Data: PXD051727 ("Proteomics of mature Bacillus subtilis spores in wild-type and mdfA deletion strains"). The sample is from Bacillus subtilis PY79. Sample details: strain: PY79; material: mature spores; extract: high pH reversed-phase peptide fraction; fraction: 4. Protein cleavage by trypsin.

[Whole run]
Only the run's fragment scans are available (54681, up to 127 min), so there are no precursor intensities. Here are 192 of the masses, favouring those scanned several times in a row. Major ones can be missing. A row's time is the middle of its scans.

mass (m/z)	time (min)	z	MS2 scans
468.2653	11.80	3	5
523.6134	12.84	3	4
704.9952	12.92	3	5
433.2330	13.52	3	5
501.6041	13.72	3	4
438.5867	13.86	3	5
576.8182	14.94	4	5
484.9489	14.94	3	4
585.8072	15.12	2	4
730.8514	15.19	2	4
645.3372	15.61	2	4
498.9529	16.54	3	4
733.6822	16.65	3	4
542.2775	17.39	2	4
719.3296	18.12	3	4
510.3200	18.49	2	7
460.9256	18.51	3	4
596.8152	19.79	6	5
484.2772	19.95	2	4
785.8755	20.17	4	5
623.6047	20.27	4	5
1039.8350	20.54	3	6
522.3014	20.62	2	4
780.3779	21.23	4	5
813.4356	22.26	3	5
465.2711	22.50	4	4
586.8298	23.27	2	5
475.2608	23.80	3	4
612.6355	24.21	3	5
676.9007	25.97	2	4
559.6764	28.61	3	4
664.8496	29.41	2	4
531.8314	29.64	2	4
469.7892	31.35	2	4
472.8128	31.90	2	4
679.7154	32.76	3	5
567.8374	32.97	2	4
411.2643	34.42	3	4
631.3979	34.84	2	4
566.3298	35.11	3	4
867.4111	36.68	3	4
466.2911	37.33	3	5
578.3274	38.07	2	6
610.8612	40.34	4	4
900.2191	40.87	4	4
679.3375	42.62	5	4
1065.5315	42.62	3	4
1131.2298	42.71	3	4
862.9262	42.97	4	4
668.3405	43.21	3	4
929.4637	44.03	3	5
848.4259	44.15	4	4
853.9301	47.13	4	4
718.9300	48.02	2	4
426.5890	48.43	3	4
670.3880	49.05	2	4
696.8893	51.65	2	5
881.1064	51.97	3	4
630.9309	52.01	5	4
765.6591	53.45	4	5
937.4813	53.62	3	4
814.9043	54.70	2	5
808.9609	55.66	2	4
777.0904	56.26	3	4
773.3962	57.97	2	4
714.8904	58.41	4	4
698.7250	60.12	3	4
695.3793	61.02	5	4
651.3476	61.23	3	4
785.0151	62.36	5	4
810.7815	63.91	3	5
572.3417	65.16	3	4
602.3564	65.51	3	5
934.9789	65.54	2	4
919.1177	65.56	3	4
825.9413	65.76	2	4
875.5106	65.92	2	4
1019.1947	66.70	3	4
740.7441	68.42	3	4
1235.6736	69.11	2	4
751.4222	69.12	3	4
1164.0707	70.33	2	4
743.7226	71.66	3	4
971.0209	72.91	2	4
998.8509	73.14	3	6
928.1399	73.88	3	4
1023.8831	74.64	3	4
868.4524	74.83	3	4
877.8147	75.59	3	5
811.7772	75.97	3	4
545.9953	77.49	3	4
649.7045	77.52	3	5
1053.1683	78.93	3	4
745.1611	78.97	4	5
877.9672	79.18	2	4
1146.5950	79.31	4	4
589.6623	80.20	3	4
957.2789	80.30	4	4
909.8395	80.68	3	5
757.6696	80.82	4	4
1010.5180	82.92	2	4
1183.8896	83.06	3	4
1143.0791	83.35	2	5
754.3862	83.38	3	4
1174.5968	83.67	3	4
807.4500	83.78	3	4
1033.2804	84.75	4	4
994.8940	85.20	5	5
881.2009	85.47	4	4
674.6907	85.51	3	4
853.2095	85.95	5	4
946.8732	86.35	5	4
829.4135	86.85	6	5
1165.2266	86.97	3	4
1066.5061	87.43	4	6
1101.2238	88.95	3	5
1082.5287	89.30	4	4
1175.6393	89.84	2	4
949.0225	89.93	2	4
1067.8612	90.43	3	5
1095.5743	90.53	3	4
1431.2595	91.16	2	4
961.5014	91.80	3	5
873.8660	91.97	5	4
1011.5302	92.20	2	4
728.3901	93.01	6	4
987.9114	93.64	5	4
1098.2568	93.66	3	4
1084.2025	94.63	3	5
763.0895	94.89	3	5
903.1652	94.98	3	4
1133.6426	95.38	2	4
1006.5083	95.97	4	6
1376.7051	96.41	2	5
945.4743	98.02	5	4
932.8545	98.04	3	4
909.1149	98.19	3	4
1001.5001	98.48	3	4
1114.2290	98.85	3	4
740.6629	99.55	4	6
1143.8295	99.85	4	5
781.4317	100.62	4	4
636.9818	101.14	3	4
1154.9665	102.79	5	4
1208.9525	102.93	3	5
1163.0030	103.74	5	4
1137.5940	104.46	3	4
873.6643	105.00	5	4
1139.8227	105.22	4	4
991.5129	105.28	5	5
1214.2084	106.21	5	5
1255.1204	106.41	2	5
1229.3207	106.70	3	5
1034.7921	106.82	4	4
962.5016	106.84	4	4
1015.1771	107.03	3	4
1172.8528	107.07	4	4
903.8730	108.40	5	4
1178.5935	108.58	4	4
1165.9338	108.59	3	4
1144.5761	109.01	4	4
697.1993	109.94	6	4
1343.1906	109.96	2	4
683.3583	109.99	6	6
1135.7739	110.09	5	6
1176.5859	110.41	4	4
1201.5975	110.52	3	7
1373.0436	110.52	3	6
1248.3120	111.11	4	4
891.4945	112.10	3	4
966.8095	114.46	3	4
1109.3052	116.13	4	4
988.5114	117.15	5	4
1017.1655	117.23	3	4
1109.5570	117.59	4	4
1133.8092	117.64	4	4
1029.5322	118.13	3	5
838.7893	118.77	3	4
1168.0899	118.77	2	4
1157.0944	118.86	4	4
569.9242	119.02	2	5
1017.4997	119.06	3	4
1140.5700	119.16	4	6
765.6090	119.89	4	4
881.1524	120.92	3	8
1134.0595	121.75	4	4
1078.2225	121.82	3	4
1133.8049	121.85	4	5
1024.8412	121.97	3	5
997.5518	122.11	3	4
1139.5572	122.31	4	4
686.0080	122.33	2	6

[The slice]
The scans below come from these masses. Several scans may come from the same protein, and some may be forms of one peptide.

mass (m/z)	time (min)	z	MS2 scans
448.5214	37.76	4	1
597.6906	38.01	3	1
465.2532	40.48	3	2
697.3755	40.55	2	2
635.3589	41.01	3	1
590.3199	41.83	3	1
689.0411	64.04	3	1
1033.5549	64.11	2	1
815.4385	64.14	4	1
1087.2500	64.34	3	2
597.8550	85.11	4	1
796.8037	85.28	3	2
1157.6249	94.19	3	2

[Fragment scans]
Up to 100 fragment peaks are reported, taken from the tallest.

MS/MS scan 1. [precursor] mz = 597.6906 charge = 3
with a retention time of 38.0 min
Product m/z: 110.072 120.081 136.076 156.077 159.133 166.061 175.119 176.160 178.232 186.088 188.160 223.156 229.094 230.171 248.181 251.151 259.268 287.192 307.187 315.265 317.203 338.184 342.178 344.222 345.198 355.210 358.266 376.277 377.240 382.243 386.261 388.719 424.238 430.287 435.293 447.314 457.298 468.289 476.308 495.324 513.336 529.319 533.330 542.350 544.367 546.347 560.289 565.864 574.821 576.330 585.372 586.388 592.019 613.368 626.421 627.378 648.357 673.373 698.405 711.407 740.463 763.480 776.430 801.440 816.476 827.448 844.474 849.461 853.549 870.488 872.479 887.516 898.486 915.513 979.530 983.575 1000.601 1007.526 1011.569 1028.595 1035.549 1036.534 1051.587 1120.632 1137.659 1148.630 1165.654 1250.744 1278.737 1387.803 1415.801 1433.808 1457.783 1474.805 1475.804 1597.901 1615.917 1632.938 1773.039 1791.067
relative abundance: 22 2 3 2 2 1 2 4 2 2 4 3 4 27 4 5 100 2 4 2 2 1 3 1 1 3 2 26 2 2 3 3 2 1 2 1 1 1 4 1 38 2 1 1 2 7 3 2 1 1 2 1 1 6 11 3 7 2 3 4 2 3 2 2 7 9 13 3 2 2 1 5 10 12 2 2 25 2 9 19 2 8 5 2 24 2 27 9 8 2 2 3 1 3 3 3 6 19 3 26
Annotated peaks: 376.28 = y1, 513.34 = y2, 626.42 = y3, 763.48 = y4, 382.24 = y4²⁺, 317.20 = b1, 430.29 = b2, 586.39 = b3, 844.47 = b5, 915.51 = b6, 1028.60 = b7, 1165.65 = b8, 1278.74 = b9, 1415.80 = b10, 358.27 = y1-H2O, 495.32 = y2-H2O, 698.41 = b4-NH3, 827.45 = b5-NH3, 898.49 = b6-NH3, 1011.57 = b7-NH3, 1148.63 = b8-NH3, 574.82 = b8-NH3²⁺, 816.48 = a5, 887.52 = a6, 1000.60 = a7, 1137.66 = a8, 1250.74 = a9, 1387.80 = a10, 592.02 = precursor-NH3³⁺, 1791.07 = precursor, 110.07 = imm(H), 230.17 = tag ion
Hits:
#1 [+229.1629]-SLREEALHLHK[+229.1629] (confidence 99%)
Protein: Bifunctional malic/malolactic enzyme (ytsJ, O34962)

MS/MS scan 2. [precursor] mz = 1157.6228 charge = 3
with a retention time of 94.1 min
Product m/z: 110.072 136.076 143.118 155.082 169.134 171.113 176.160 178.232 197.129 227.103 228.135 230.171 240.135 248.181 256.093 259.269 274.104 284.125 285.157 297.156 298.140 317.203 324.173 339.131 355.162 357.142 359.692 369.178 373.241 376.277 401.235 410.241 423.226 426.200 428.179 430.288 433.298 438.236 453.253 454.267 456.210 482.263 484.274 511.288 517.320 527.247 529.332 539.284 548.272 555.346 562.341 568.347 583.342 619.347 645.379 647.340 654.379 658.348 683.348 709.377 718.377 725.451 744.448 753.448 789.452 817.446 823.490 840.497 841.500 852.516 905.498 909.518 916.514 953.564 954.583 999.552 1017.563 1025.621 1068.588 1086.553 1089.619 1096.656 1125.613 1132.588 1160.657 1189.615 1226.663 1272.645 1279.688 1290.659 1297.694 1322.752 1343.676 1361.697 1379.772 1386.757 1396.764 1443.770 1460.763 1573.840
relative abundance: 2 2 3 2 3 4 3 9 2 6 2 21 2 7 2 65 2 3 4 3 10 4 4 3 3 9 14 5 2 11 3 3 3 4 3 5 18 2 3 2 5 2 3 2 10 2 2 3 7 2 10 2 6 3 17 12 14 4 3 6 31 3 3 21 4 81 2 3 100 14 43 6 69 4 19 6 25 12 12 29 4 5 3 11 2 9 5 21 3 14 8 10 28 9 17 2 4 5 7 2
Annotated peaks: 376.28 = y1, 433.30 = y2, 562.34 = y3, 709.38 = y4, 905.50 = y6, 453.25 = y6²⁺, 1089.62 = y8, 1160.66 = y9, 1386.76 = y11, 1443.77 = y12, 401.24 = b2, 548.27 = b3, 647.34 = b4, 718.38 = b5, 817.45 = b6, 916.51 = b7, 1017.56 = b8, 1132.59 = b9, 1189.62 = b10, 1290.66 = b11, 1361.70 = b12, 1460.76 = b13, 1573.84 = b14, 645.38 = y4-CH4SO, 744.45 = y5-CH4SO, 841.50 = y6-CH4SO, 954.58 = y7-CH4SO, 1025.62 = y8-CH4SO, 1096.66 = y9-CH4SO, 1322.75 = y11-CH4SO, 1379.77 = y12-CH4SO, 484.27 = b3-CH4SO, 583.34 = b4-CH4SO, 654.38 = b5-CH4SO, 753.45 = b6-CH4SO, 852.52 = b7-CH4SO, 953.56 = b8-CH4SO, 999.55 = b8-H2O, 1068.59 = b9-CH4SO, 1125.61 = b10-CH4SO, 1226.66 = b11-CH4SO, 1272.65 = b11-H2O, 1297.69 = b12-CH4SO, 1343.68 = b12-H2O, 1396.76 = b13-CH4SO, 373.24 = a2, 619.35 = a4, 789.45 = a6, 143.12 = internal-VA-CO, 155.08 = internal-GP, 169.13 = internal-PV-CO, 171.11 = internal-VA, 197.13 = internal-PV, 227.10 = internal-PE, 228.14 = internal-NI, 256.09 = internal-TDG-H2O, 274.10 = internal-TDG, 284.13 = internal-GPE, 285.16 = internal-LGN, 298.14 = internal-PEA, 355.16 = internal-GPEA, 369.18 = internal-PEAA, 482.26 = internal-PEAAL, 230.17 = tag ion
Hits:
#1 [+229.1629]-GNM[+15.9949]VAVVTDGTAVLGLGNIGPEAALPVM[+15.9949]EGK[+229.1629] (confidence 99%)
Protein: Bifunctional malic/malolactic enzyme (ytsJ, O34962)

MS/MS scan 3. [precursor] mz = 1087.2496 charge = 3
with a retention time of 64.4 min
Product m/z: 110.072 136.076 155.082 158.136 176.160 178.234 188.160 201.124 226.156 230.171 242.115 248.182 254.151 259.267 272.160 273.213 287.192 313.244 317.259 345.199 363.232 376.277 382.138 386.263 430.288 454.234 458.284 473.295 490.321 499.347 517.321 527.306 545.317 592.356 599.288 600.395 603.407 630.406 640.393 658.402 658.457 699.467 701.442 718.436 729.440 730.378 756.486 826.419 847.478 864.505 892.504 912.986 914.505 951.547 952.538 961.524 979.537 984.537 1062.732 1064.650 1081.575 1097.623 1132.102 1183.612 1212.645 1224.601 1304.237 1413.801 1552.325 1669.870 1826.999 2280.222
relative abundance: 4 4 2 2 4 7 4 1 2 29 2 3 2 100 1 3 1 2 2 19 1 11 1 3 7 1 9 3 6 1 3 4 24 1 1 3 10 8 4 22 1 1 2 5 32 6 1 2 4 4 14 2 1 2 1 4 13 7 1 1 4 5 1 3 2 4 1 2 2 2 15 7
Annotated peaks: 376.28 = y1, 490.32 = y2, 603.41 = y3, 718.44 = y4, 847.48 = y5, 984.54 = y6, 1097.62 = y7, 1212.65 = y8, 1827.00 = y11, 2280.22 = y16, 345.20 = b1, 458.28 = b2, 545.32 = b3, 658.40 = b4, 729.44 = b5, 892.50 = b6, 979.54 = b7, 1081.58 = b16²⁺, 473.30 = y2-NH3, 1132.10 = y16-NH3²⁺, 527.31 = b3-H2O, 640.39 = b4-H2O, 961.52 = b7-H2O, 430.29 = a2, 517.32 = a3, 630.41 = a4, 701.44 = a5, 864.51 = a6, 951.55 = a7, 155.08 = internal-PG, 201.12 = internal-LS, 242.12 = internal-SPG, 254.15 = internal-PGV, 272.16 = internal-SLA, 382.14 = internal-HED, 454.23 = internal-PGVAE, 730.38 = internal-PC[+57.0215]K[+229.1629]D, 110.07 = imm(H), 136.08 = imm(Y), 230.17 = tag ion
Hits:
#1 [+229.1629]-DLSLAYSPGVAEPC[+57.0215]K[+229.1629]DIHEDINK[+229.1629] as its M+1 isotope (confidence 99%)
Protein: Bifunctional malic/malolactic enzyme (ytsJ, O34962)

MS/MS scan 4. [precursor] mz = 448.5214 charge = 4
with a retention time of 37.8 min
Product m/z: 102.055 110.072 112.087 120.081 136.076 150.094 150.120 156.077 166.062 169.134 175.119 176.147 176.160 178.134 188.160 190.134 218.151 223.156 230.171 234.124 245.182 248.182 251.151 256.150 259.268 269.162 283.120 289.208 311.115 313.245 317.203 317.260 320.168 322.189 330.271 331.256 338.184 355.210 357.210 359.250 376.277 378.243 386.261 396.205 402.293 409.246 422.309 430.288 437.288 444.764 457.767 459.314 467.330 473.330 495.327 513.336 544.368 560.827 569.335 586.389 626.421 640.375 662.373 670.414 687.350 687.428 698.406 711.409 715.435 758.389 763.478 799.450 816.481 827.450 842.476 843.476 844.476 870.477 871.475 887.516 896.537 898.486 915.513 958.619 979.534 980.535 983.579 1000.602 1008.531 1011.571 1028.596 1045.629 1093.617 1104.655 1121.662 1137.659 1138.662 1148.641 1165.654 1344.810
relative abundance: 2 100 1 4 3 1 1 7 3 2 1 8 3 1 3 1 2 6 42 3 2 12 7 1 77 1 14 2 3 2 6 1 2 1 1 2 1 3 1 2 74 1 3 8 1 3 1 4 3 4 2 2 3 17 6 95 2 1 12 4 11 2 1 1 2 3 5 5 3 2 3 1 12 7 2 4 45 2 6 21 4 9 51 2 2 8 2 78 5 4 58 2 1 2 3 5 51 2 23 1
The same neutral mass as scan 1, in a different charge state and at about the same time. The peaks in common include that scan's b5, b6, b7, b8, y1, y2, y3 and y4.
Annotated peaks: 376.28 = y1, 513.34 = y2, 626.42 = y3, 763.48 = y4, 317.20 = b1, 430.29 = b2, 586.39 = b3, 715.44 = b4, 844.48 = b5, 915.51 = b6, 1028.60 = b7, 1165.65 = b8, 359.25 = y1-NH3, 495.33 = y2-H2O, 698.41 = b4-NH3, 827.45 = b5-NH3, 898.49 = b6-NH3, 1011.57 = b7-NH3, 289.21 = a1, 402.29 = a2, 816.48 = a5, 887.52 = a6, 1000.60 = a7, 1137.66 = a8, 223.16 = internal-LH-CO, 251.15 = internal-LH, 322.19 = internal-ALH, 102.06 = imm(E), 110.07 = imm(H), 112.09 = imm(R-NH3), 230.17 = tag ion
Hits:
#1 [+229.1629]-SLREEALHLHK[+229.1629] (confidence 99%)
Protein: Bifunctional malic/malolactic enzyme (ytsJ, O34962)

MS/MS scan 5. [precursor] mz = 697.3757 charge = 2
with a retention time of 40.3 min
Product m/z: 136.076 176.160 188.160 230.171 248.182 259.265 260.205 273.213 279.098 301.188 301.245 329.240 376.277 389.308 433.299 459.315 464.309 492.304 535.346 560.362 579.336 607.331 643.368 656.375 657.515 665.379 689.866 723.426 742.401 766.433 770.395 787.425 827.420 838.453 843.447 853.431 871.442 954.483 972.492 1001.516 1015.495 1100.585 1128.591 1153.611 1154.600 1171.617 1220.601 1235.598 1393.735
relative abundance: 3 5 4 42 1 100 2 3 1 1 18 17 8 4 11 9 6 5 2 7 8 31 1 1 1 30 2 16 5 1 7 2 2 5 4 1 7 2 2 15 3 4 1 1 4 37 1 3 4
Annotated peaks: 376.28 = y1, 787.43 = y4, 329.24 = b1, 492.30 = b2, 607.33 = b3, 770.40 = b4, 871.44 = b5, 459.32 = y2-CH4SO, 560.36 = y3-CH4SO, 723.43 = y4-CH4SO, 838.45 = y5-CH4SO, 1001.52 = y6-CH4SO, 853.43 = b5-H2O, 954.48 = b6-CH4SO, 301.25 = a1, 464.31 = a2, 579.34 = a3, 742.40 = a4, 843.45 = a5, 665.38 = precursor-CH4SO²⁺, 136.08 = imm(Y), 230.17 = tag ion
Hits:
#1 [+229.1629]-VYDYTM[+15.9949]K[+229.1629] (confidence 99%)
Protein: Bifunctional malic/malolactic enzyme (ytsJ, O34962)

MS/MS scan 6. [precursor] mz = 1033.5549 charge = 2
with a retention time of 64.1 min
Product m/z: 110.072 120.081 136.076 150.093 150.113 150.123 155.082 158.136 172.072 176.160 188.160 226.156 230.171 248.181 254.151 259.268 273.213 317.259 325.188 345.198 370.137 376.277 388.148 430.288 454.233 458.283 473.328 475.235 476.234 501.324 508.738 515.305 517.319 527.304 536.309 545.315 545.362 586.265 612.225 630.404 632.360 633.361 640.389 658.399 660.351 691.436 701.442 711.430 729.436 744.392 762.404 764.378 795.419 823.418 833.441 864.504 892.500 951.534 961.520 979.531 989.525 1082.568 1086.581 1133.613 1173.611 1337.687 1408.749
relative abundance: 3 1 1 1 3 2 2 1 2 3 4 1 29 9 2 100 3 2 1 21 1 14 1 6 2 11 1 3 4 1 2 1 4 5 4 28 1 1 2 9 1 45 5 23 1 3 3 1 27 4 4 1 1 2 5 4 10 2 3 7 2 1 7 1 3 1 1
Annotated peaks: 376.28 = y1, 536.31 = y2, 633.36 = y3, 762.40 = y4, 833.44 = y5, 989.53 = y7, 1086.58 = y8, 1173.61 = y9, 345.20 = b1, 458.28 = b2, 545.32 = b3, 658.40 = b4, 729.44 = b5, 892.50 = b6, 979.53 = b7, 1133.61 = b9, 744.39 = y4-H2O, 795.42 = y13-H2O²⁺, 527.30 = b3-H2O, 640.39 = b4-H2O, 711.43 = b5-H2O, 961.52 = b7-H2O, 430.29 = a2, 517.32 = a3, 630.40 = a4, 701.44 = a5, 864.50 = a6, 951.53 = a7, 155.08 = internal-PG, 254.15 = internal-PGV, 325.19 = internal-PGVA, 454.23 = internal-PGVAE, 136.08 = imm(Y), 230.17 = tag ion
Hits:
#1 [+229.1629]-DLSLAYSPGVAEPC[+57.0215]K[+229.1629] as its M+1 isotope (confidence 99%)
Protein: Bifunctional malic/malolactic enzyme (ytsJ, O34962)

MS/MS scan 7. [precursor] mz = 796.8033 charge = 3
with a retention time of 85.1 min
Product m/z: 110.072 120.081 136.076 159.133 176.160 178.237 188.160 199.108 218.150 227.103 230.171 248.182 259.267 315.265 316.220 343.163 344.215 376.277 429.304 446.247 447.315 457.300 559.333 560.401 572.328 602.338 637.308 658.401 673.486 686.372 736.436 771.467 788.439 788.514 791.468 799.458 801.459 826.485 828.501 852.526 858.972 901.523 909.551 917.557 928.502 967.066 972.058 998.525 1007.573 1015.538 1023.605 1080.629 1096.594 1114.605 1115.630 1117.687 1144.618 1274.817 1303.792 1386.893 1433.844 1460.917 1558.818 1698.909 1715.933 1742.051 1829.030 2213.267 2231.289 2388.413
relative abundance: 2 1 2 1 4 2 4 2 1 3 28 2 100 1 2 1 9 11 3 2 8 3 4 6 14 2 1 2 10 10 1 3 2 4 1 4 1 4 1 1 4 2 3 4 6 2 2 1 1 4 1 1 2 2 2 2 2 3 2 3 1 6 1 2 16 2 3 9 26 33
Annotated peaks: 376.28 = y1, 447.32 = y2, 560.40 = y3, 673.49 = y4, 788.51 = y5, 917.56 = y6, 1274.82 = y7, 1460.92 = y9, 344.22 = b1, 457.30 = b2, 572.33 = b3, 686.37 = b4, 799.46 = b5, 928.50 = b6, 1015.54 = b7, 1114.61 = b8, 736.44 = b9²⁺, 1715.93 = b11, 1829.03 = b12, 1096.59 = b8-H2O, 1698.91 = b11-NH3, 316.22 = a1, 429.30 = a2, 2388.41 = precursor, 343.16 = internal-LDN, 602.34 = internal-K[+229.1629]ED, 230.17 = tag ion
Hits:
#1 [+229.1629]-NLDNIESVK[+229.1629]EDILAK[+229.1629] (confidence 99%)
Protein: NADPH-dependent reductase BacG (bacG, P39644)

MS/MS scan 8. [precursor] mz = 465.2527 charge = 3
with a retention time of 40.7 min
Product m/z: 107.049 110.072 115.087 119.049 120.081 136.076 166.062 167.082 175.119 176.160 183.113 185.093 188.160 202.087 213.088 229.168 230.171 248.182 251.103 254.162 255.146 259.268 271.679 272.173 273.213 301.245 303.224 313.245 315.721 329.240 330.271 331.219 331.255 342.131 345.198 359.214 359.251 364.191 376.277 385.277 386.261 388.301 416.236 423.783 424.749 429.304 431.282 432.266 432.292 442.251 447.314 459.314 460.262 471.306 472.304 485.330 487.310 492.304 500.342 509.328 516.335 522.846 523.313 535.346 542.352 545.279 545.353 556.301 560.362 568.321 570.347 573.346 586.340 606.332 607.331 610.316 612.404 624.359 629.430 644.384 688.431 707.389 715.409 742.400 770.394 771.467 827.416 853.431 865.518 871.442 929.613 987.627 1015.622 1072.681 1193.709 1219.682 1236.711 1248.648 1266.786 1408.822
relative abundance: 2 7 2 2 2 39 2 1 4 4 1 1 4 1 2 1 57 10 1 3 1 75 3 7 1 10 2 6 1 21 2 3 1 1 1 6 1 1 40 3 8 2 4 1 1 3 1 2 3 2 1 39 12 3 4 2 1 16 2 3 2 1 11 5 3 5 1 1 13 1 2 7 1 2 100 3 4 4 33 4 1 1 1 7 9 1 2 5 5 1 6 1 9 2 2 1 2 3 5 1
The same neutral mass as scan 5, in a different charge state and at about the same time. Recurring here: that scan's b1, b2, b3, b4, b5 and y1.
Annotated peaks: 376.28 = y1, 523.31 = y2, 624.36 = y3, 329.24 = b1, 492.30 = b2, 607.33 = b3, 770.39 = b4, 871.44 = b5, 359.25 = y1-NH3, 459.31 = y2-CH4SO, 560.36 = y3-CH4SO, 853.43 = b5-H2O, 301.25 = a1, 742.40 = a4, 136.08 = imm(Y), 230.17 = tag ion
Hits:
#1 [+229.1629]-VYDYTM[+15.9949]K[+229.1629] (confidence 99%)
Protein: Bifunctional malic/malolactic enzyme (ytsJ, O34962)

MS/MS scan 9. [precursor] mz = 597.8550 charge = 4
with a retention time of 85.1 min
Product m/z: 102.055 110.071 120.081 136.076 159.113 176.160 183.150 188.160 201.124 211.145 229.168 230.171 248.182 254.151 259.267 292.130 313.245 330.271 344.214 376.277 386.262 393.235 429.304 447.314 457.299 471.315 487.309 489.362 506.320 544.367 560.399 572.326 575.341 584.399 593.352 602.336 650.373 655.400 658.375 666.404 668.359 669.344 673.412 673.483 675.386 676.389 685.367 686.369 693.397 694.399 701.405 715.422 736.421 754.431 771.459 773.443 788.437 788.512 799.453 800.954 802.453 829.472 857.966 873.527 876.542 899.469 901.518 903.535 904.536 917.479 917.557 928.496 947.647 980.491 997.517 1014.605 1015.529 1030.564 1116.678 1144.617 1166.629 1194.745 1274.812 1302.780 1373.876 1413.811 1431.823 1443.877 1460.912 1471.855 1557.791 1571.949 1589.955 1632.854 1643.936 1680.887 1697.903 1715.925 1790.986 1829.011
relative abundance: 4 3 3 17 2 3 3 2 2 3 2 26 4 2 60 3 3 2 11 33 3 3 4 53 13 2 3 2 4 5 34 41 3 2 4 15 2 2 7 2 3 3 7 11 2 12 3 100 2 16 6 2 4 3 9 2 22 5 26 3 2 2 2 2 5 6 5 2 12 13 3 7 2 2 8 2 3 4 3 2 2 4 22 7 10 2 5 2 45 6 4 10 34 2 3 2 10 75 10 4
The same neutral mass as scan 7, in a different charge state and at about the same time. The peaks in common include scan 7's y1, y2, y3, y4, y5, y6, y7 and y9.
Annotated peaks: 376.28 = y1, 447.31 = y2, 560.40 = y3, 673.48 = y4, 788.51 = y5, 917.56 = y6, 1274.81 = y7, 1373.88 = y8, 1460.91 = y9, 1589.96 = y10, 344.21 = b1, 457.30 = b2, 572.33 = b3, 686.37 = b4, 799.45 = b5, 928.50 = b6, 1015.53 = b7, 1471.86 = b9, 800.95 = b10²⁺, 1715.93 = b11, 1829.01 = b12, 1443.88 = y9-NH3, 1571.95 = y10-H2O, 668.36 = b4-H2O, 669.34 = b4-NH3, 997.52 = b7-H2O, 1697.90 = b11-H2O, 429.30 = a2, 658.38 = a4, 771.46 = a5, 593.35 = precursor-H2O⁴⁺, 487.31 = internal-K[+229.1629]E, 544.37 = internal-SVK[+229.1629], 602.34 = internal-K[+229.1629]ED, 673.41 = internal-ESVK[+229.1629], 701.41 = internal-VK[+229.1629]ED, 715.42 = internal-K[+229.1629]EDI, 102.06 = imm(E), 230.17 = tag ion
Hits:
#1 [+229.1629]-NLDNIESVK[+229.1629]EDILAK[+229.1629] (confidence 99%)
Protein: NADPH-dependent reductase BacG (bacG, P39644)

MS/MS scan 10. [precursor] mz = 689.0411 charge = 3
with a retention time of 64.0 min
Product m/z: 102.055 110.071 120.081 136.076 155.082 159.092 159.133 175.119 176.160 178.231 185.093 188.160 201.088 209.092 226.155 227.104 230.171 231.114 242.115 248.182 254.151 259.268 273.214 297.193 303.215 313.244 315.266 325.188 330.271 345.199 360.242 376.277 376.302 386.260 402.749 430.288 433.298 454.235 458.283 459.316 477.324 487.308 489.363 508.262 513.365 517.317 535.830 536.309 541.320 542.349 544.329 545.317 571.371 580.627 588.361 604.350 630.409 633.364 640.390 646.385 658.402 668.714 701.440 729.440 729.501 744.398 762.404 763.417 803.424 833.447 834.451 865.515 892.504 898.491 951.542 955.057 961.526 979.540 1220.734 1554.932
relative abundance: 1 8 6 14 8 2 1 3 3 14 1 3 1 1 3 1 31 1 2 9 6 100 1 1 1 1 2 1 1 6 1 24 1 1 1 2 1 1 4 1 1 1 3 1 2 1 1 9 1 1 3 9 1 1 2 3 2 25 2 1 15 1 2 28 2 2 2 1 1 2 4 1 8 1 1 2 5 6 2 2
Annotated peaks: 376.28 = y1, 536.31 = y2, 633.36 = y3, 762.40 = y4, 833.45 = y5, 345.20 = b1, 458.28 = b2, 545.32 = b3, 658.40 = b4, 729.44 = b5, 892.50 = b6, 979.54 = b7, 744.40 = y4-H2O, 640.39 = b4-H2O, 961.53 = b7-H2O, 430.29 = a2, 517.32 = a3, 630.41 = a4, 701.44 = a5, 951.54 = a7, 242.12 = internal-SPG, 254.15 = internal-PGV, 325.19 = internal-PGVA, 454.24 = internal-PGVAE, 102.06 = imm(E), 136.08 = imm(Y), 230.17 = tag ion
Hits:
#1 [+229.1629]-DLSLAYSPGVAEPC[+57.0215]K[+229.1629] (confidence 99%)
Protein: Bifunctional malic/malolactic enzyme (ytsJ, O34962)

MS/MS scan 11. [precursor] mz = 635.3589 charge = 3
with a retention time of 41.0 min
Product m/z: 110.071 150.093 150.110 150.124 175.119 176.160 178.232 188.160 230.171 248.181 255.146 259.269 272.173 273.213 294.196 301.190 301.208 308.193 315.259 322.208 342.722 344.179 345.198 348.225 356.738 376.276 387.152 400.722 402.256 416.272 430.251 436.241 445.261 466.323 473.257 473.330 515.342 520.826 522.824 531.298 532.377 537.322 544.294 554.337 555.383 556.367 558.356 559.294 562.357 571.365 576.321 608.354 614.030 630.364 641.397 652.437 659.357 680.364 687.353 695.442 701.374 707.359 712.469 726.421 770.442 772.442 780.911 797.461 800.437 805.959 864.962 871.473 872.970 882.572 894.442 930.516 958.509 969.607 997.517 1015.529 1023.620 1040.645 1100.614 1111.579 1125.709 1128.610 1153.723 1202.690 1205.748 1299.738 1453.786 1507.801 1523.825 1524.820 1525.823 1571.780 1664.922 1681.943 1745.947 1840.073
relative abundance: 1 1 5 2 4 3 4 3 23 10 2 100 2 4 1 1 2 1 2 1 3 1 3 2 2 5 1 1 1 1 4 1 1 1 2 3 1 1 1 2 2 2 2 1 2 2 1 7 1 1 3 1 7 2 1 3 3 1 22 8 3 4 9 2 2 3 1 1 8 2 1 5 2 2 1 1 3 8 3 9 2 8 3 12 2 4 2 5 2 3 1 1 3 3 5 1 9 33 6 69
Annotated peaks: 175.12 = y1, 532.38 = y2, 301.21 = b1, 430.25 = b2, 559.29 = b3, 687.35 = b4, 800.44 = b5, 871.47 = b6, 958.51 = b7, 1015.53 = b8, 1128.61 = b9, 712.47 = y4-CH4SO, 882.57 = y6-CH4SO, 969.61 = y7-CH4SO, 1040.65 = y8-CH4SO, 1153.72 = y9-CH4SO, 997.52 = b8-H2O, 1111.58 = b9-NH3, 273.21 = a1, 402.26 = a2, 531.30 = a3, 659.36 = a4, 772.44 = a5, 930.52 = a7, 1100.61 = a9, 614.03 = precursor-CH4SO³⁺, 230.17 = tag ion
Hits:
#1 [+229.1629]-AEEQIASGIPM[+15.9949]K[+229.1629]R (confidence 99%)
Protein: NADPH-dependent reductase BacG (bacG, P39644)

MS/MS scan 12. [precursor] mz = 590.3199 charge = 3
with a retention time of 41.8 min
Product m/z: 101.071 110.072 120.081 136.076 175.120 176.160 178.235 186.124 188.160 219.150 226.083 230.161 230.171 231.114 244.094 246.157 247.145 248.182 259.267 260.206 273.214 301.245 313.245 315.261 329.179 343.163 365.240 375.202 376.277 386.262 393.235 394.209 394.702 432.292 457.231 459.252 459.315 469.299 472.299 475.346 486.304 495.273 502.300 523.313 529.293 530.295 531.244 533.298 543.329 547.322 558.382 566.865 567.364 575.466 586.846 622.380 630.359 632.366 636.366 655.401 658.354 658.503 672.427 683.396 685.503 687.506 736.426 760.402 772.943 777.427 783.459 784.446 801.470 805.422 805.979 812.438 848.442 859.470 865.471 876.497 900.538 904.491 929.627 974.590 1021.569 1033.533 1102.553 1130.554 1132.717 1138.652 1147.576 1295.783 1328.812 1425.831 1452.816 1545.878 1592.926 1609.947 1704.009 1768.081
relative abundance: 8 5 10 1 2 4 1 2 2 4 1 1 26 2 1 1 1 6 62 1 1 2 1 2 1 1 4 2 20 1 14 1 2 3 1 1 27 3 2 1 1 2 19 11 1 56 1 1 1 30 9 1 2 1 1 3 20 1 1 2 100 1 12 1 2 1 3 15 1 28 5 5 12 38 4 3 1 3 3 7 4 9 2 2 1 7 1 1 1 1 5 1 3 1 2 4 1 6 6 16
Annotated peaks: 376.28 = y1, 523.31 = y2, 622.38 = y3, 736.43 = y4, 865.47 = y5, 393.24 = b1, 530.30 = b2, 658.35 = b3, 805.42 = b4, 904.49 = b5, 1033.53 = b6, 1147.58 = b7, 459.32 = y2-CH4SO, 558.38 = y3-CH4SO, 672.43 = y4-CH4SO, 801.47 = y5-CH4SO, 848.44 = y5-NH3, 900.54 = y6-CH4SO, 394.21 = b4-H2O²⁺, 394.70 = b4-NH3²⁺, 1130.55 = b7-NH3, 365.24 = a1, 502.30 = a2, 630.36 = a3, 777.43 = a4, 876.50 = a5, 219.15 = internal-FV-CO, 226.08 = internal-EN-H2O, 244.09 = internal-EN, 247.15 = internal-FV, 343.16 = internal-VEN, 375.20 = internal-QFV, 101.07 = imm(Q), 110.07 = imm(H), 120.08 = imm(F), 136.08 = imm(Y), 230.17 = tag ion
Hits:
#1 [+229.1629]-YHQFVENVM[+15.9949]K[+229.1629] (confidence 99%)
Protein: NADPH-dependent reductase BacG (bacG, P39644)

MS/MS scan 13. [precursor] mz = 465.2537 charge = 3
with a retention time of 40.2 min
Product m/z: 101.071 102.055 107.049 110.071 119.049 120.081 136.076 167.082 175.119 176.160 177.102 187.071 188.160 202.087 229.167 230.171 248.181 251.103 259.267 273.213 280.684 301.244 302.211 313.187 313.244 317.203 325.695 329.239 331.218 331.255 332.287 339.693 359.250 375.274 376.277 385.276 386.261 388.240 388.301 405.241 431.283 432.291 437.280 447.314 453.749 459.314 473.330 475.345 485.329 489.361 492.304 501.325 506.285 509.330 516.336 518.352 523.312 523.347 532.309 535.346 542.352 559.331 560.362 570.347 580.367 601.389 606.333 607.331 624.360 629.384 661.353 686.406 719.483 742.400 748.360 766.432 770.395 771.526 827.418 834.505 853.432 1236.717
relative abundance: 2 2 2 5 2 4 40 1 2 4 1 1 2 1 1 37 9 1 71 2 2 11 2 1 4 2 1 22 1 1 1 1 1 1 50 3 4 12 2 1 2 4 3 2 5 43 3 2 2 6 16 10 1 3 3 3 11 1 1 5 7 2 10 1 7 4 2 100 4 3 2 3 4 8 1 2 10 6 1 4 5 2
The same neutral mass as scan 5, at another charge and at about the same time. Recurring here: scan 5's b1, b2, b3, b4 and y1.
Annotated peaks: 376.28 = y1, 523.31 = y2, 624.36 = y3, 329.24 = b1, 492.30 = b2, 607.33 = b3, 770.40 = b4, 359.25 = y1-NH3, 459.31 = y2-CH4SO, 506.29 = y2-NH3, 560.36 = y3-CH4SO, 853.43 = b5-H2O, 301.24 = a1, 742.40 = a4, 136.08 = imm(Y), 230.17 = tag ion
Hits:
#1 [+229.1629]-VYDYTM[+15.9949]K[+229.1629] (confidence 99%)
Protein: Bifunctional malic/malolactic enzyme (ytsJ, O34962)

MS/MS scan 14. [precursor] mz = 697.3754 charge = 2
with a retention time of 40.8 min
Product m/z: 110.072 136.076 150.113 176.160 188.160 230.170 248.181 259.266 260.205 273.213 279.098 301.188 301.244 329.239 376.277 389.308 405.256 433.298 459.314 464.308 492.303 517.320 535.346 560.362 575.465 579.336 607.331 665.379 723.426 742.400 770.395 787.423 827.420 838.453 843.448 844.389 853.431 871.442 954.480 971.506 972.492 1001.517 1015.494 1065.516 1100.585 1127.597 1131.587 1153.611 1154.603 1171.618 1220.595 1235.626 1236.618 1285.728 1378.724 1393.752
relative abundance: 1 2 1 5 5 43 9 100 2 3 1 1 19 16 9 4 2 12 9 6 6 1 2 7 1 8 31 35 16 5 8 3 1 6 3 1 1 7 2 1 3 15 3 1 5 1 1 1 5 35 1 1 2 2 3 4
The same neutral mass as scan 8, at another charge and at about the same time. Recurring here: that scan's b1, b2, b3, b4, b5 and y1.
Annotated peaks: 376.28 = y1, 787.42 = y4, 1065.52 = y6, 329.24 = b1, 492.30 = b2, 607.33 = b3, 770.40 = b4, 871.44 = b5, 459.31 = y2-CH4SO, 560.36 = y3-CH4SO, 723.43 = y4-CH4SO, 838.45 = y5-CH4SO, 1001.52 = y6-CH4SO, 853.43 = b5-H2O, 954.48 = b6-CH4SO, 301.24 = a1, 464.31 = a2, 579.34 = a3, 742.40 = a4, 843.45 = a5, 665.38 = precursor-CH4SO²⁺, 1393.75 = precursor, 136.08 = imm(Y), 230.17 = tag ion
Hits:
#1 [+229.1629]-VYDYTM[+15.9949]K[+229.1629] (confidence 99%)
Protein: Bifunctional malic/malolactic enzyme (ytsJ, O34962)

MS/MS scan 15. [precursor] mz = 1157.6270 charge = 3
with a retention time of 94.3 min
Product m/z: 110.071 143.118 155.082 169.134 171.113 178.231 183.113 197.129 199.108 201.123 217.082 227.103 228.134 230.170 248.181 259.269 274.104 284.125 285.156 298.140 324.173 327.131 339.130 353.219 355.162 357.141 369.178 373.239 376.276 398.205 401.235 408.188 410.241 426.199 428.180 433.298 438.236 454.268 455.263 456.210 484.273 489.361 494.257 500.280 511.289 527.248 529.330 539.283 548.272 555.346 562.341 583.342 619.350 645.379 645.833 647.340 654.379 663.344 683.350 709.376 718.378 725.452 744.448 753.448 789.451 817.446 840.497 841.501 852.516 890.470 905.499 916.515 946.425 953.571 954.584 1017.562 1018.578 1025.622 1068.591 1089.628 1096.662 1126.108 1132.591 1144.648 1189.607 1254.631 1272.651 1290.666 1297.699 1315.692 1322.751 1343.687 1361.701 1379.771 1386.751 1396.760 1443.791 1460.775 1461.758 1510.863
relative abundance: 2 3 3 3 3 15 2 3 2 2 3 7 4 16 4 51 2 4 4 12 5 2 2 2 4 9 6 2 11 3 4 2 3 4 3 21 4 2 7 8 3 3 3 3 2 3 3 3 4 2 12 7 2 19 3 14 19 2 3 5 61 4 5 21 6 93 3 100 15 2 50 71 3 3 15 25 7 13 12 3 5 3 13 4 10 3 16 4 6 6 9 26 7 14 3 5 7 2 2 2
Same precursor as scan 2 and at about the same time. The peaks in common include that scan's b13, y1, y2, y3, y4, y6, y8 and y11.
Annotated peaks: 376.28 = y1, 433.30 = y2, 562.34 = y3, 709.38 = y4, 905.50 = y6, 1018.58 = y7, 1089.63 = y8, 1386.75 = y11, 401.24 = b2, 548.27 = b3, 647.34 = b4, 718.38 = b5, 817.45 = b6, 916.52 = b7, 1017.56 = b8, 1132.59 = b9, 1189.61 = b10, 1290.67 = b11, 1361.70 = b12, 1460.78 = b13, 645.38 = y4-CH4SO, 744.45 = y5-CH4SO, 841.50 = y6-CH4SO, 954.58 = y7-CH4SO, 1025.62 = y8-CH4SO, 1096.66 = y9-CH4SO, 1322.75 = y11-CH4SO, 1379.77 = y12-CH4SO, 484.27 = b3-CH4SO, 583.34 = b4-CH4SO, 654.38 = b5-CH4SO, 753.45 = b6-CH4SO, 852.52 = b7-CH4SO, 953.57 = b8-CH4SO, 1068.59 = b9-CH4SO, 1272.65 = b11-H2O, 1297.70 = b12-CH4SO, 1343.69 = b12-H2O, 1396.76 = b13-CH4SO, 373.24 = a2, 619.35 = a4, 789.45 = a6, 143.12 = internal-VA-CO, 155.08 = internal-GP, 169.13 = internal-PV-CO, 171.11 = internal-VA, 183.11 = internal-VT-H2O, 197.13 = internal-PV, 199.11 = internal-PE-CO, 201.12 = internal-VT, 217.08 = internal-TD, 227.10 = internal-PE, 228.13 = internal-NI, 274.10 = internal-TDG, 284.13 = internal-GPE, 285.16 = internal-LGN, 298.14 = internal-PEA, 353.22 = internal-AALP, 355.16 = internal-GPEA, 369.18 = internal-PEAA, 230.17 = tag ion
Hits:
#1 [+229.1629]-GNM[+15.9949]VAVVTDGTAVLGLGNIGPEAALPVM[+15.9949]EGK[+229.1629] (confidence 99%)
Protein: Bifunctional malic/malolactic enzyme (ytsJ, O34962)

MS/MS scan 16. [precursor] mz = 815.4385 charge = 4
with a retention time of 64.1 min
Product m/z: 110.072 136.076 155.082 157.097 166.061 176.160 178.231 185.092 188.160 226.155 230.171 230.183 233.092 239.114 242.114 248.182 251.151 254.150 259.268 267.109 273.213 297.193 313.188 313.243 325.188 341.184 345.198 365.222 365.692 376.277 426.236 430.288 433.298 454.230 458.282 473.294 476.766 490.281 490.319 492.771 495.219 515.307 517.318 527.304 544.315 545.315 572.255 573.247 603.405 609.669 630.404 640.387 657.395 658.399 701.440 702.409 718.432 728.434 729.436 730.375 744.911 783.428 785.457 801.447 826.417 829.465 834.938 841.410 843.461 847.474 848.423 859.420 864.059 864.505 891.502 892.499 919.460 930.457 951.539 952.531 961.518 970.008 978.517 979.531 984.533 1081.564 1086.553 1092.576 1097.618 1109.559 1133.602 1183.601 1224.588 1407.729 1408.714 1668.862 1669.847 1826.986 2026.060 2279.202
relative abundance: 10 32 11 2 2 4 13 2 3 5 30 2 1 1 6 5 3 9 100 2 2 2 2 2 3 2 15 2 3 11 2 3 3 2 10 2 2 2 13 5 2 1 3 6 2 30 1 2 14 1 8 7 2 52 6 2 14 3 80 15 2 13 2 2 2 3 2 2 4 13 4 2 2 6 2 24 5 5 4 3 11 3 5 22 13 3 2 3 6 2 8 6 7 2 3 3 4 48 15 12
Relative to scan 10, this peptide measures about 1193.62 Da heavier. Shared peaks include that scan's b1, b2, b3, b4, b5, b6, b7 and y1. Moved by the same mass: that scan's y3 to 1826.99 (y11 here).
Annotated peaks: 376.28 = y1, 490.32 = y2, 603.41 = y3, 718.43 = y4, 847.47 = y5, 984.53 = y6, 492.77 = y6²⁺, 1097.62 = y7, 785.46 = y9²⁺, 1826.99 = y11, 609.67 = y11³⁺, 978.52 = y12²⁺, 345.20 = b1, 458.28 = b2, 545.32 = b3, 658.40 = b4, 729.44 = b5, 892.50 = b6, 979.53 = b7, 1133.60 = b9, 1081.56 = b16²⁺, 473.29 = y2-NH3, 829.47 = y5-H2O, 970.01 = y12-NH3²⁺, 527.30 = b3-H2O, 640.39 = b4-H2O, 961.52 = b7-H2O, 430.29 = a2, 517.32 = a3, 630.40 = a4, 701.44 = a5, 864.51 = a6, 951.54 = a7, 155.08 = internal-PG, 157.10 = internal-GV, 185.09 = internal-SP, 239.11 = internal-HE-CO, 242.11 = internal-SPG, 251.15 = internal-IH, 254.15 = internal-PGV, 267.11 = internal-HE, 325.19 = internal-PGVA, 341.18 = internal-SPGV, 454.23 = internal-PGVAE, 495.22 = internal-DIHE, 730.38 = internal-PC[+57.0215]K[+229.1629]D, 843.46 = internal-PC[+57.0215]K[+229.1629]DI, 110.07 = imm(H), 136.08 = imm(Y), 230.17 = tag ion
Hits:
#1 [+229.1629]-DLSLAYSPGVAEPC[+57.0215]K[+229.1629]DIHEDINK[+229.1629] (confidence 99%)
Protein: Bifunctional malic/malolactic enzyme (ytsJ, O34962)

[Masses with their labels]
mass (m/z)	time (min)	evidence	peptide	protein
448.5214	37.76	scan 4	[+229.1629]-SLREEALHLHK[+229.1629]	ytsJ
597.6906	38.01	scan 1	[+229.1629]-SLREEALHLHK[+229.1629]	ytsJ
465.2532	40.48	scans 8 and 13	[+229.1629]-VYDYTM[+15.9949]K[+229.1629]	ytsJ
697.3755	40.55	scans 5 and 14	[+229.1629]-VYDYTM[+15.9949]K[+229.1629]	ytsJ
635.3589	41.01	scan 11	[+229.1629]-AEEQIASGIPM[+15.9949]K[+229.1629]R	bacG
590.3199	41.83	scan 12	[+229.1629]-YHQFVENVM[+15.9949]K[+229.1629]	bacG
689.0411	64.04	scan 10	[+229.1629]-DLSLAYSPGVAEPC[+57.0215]K[+229.1629]	ytsJ
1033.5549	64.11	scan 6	[+229.1629]-DLSLAYSPGVAEPC[+57.0215]K[+229.1629] as its M+1 isotope	ytsJ
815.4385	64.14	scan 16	[+229.1629]-DLSLAYSPGVAEPC[+57.0215]K[+229.1629]DIHEDINK[+229.1629]	ytsJ
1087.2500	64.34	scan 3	[+229.1629]-DLSLAYSPGVAEPC[+57.0215]K[+229.1629]DIHEDINK[+229.1629] as its M+1 isotope	ytsJ
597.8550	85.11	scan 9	[+229.1629]-NLDNIESVK[+229.1629]EDILAK[+229.1629]	bacG
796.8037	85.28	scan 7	[+229.1629]-NLDNIESVK[+229.1629]EDILAK[+229.1629]	bacG
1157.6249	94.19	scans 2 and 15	[+229.1629]-GNM[+15.9949]VAVVTDGTAVLGLGNIGPEAALPVM[+15.9949]EGK[+229.1629]	ytsJ

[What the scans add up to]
- Scans 1, 2, 3, 4, 5, 6, 8, 10, 13, 14, 15 and 16: 5 peptides of Bifunctional malic/malolactic enzyme (ytsJ, O34962). These scans cover residues 2-12 and 31-91 of its 410 residues.
- Scans 7, 9, 11 and 12: 3 peptides of NADPH-dependent reductase BacG (bacG, P39644). These scans cover residues 36-50, 192-201 and 210-222 of its 259 residues.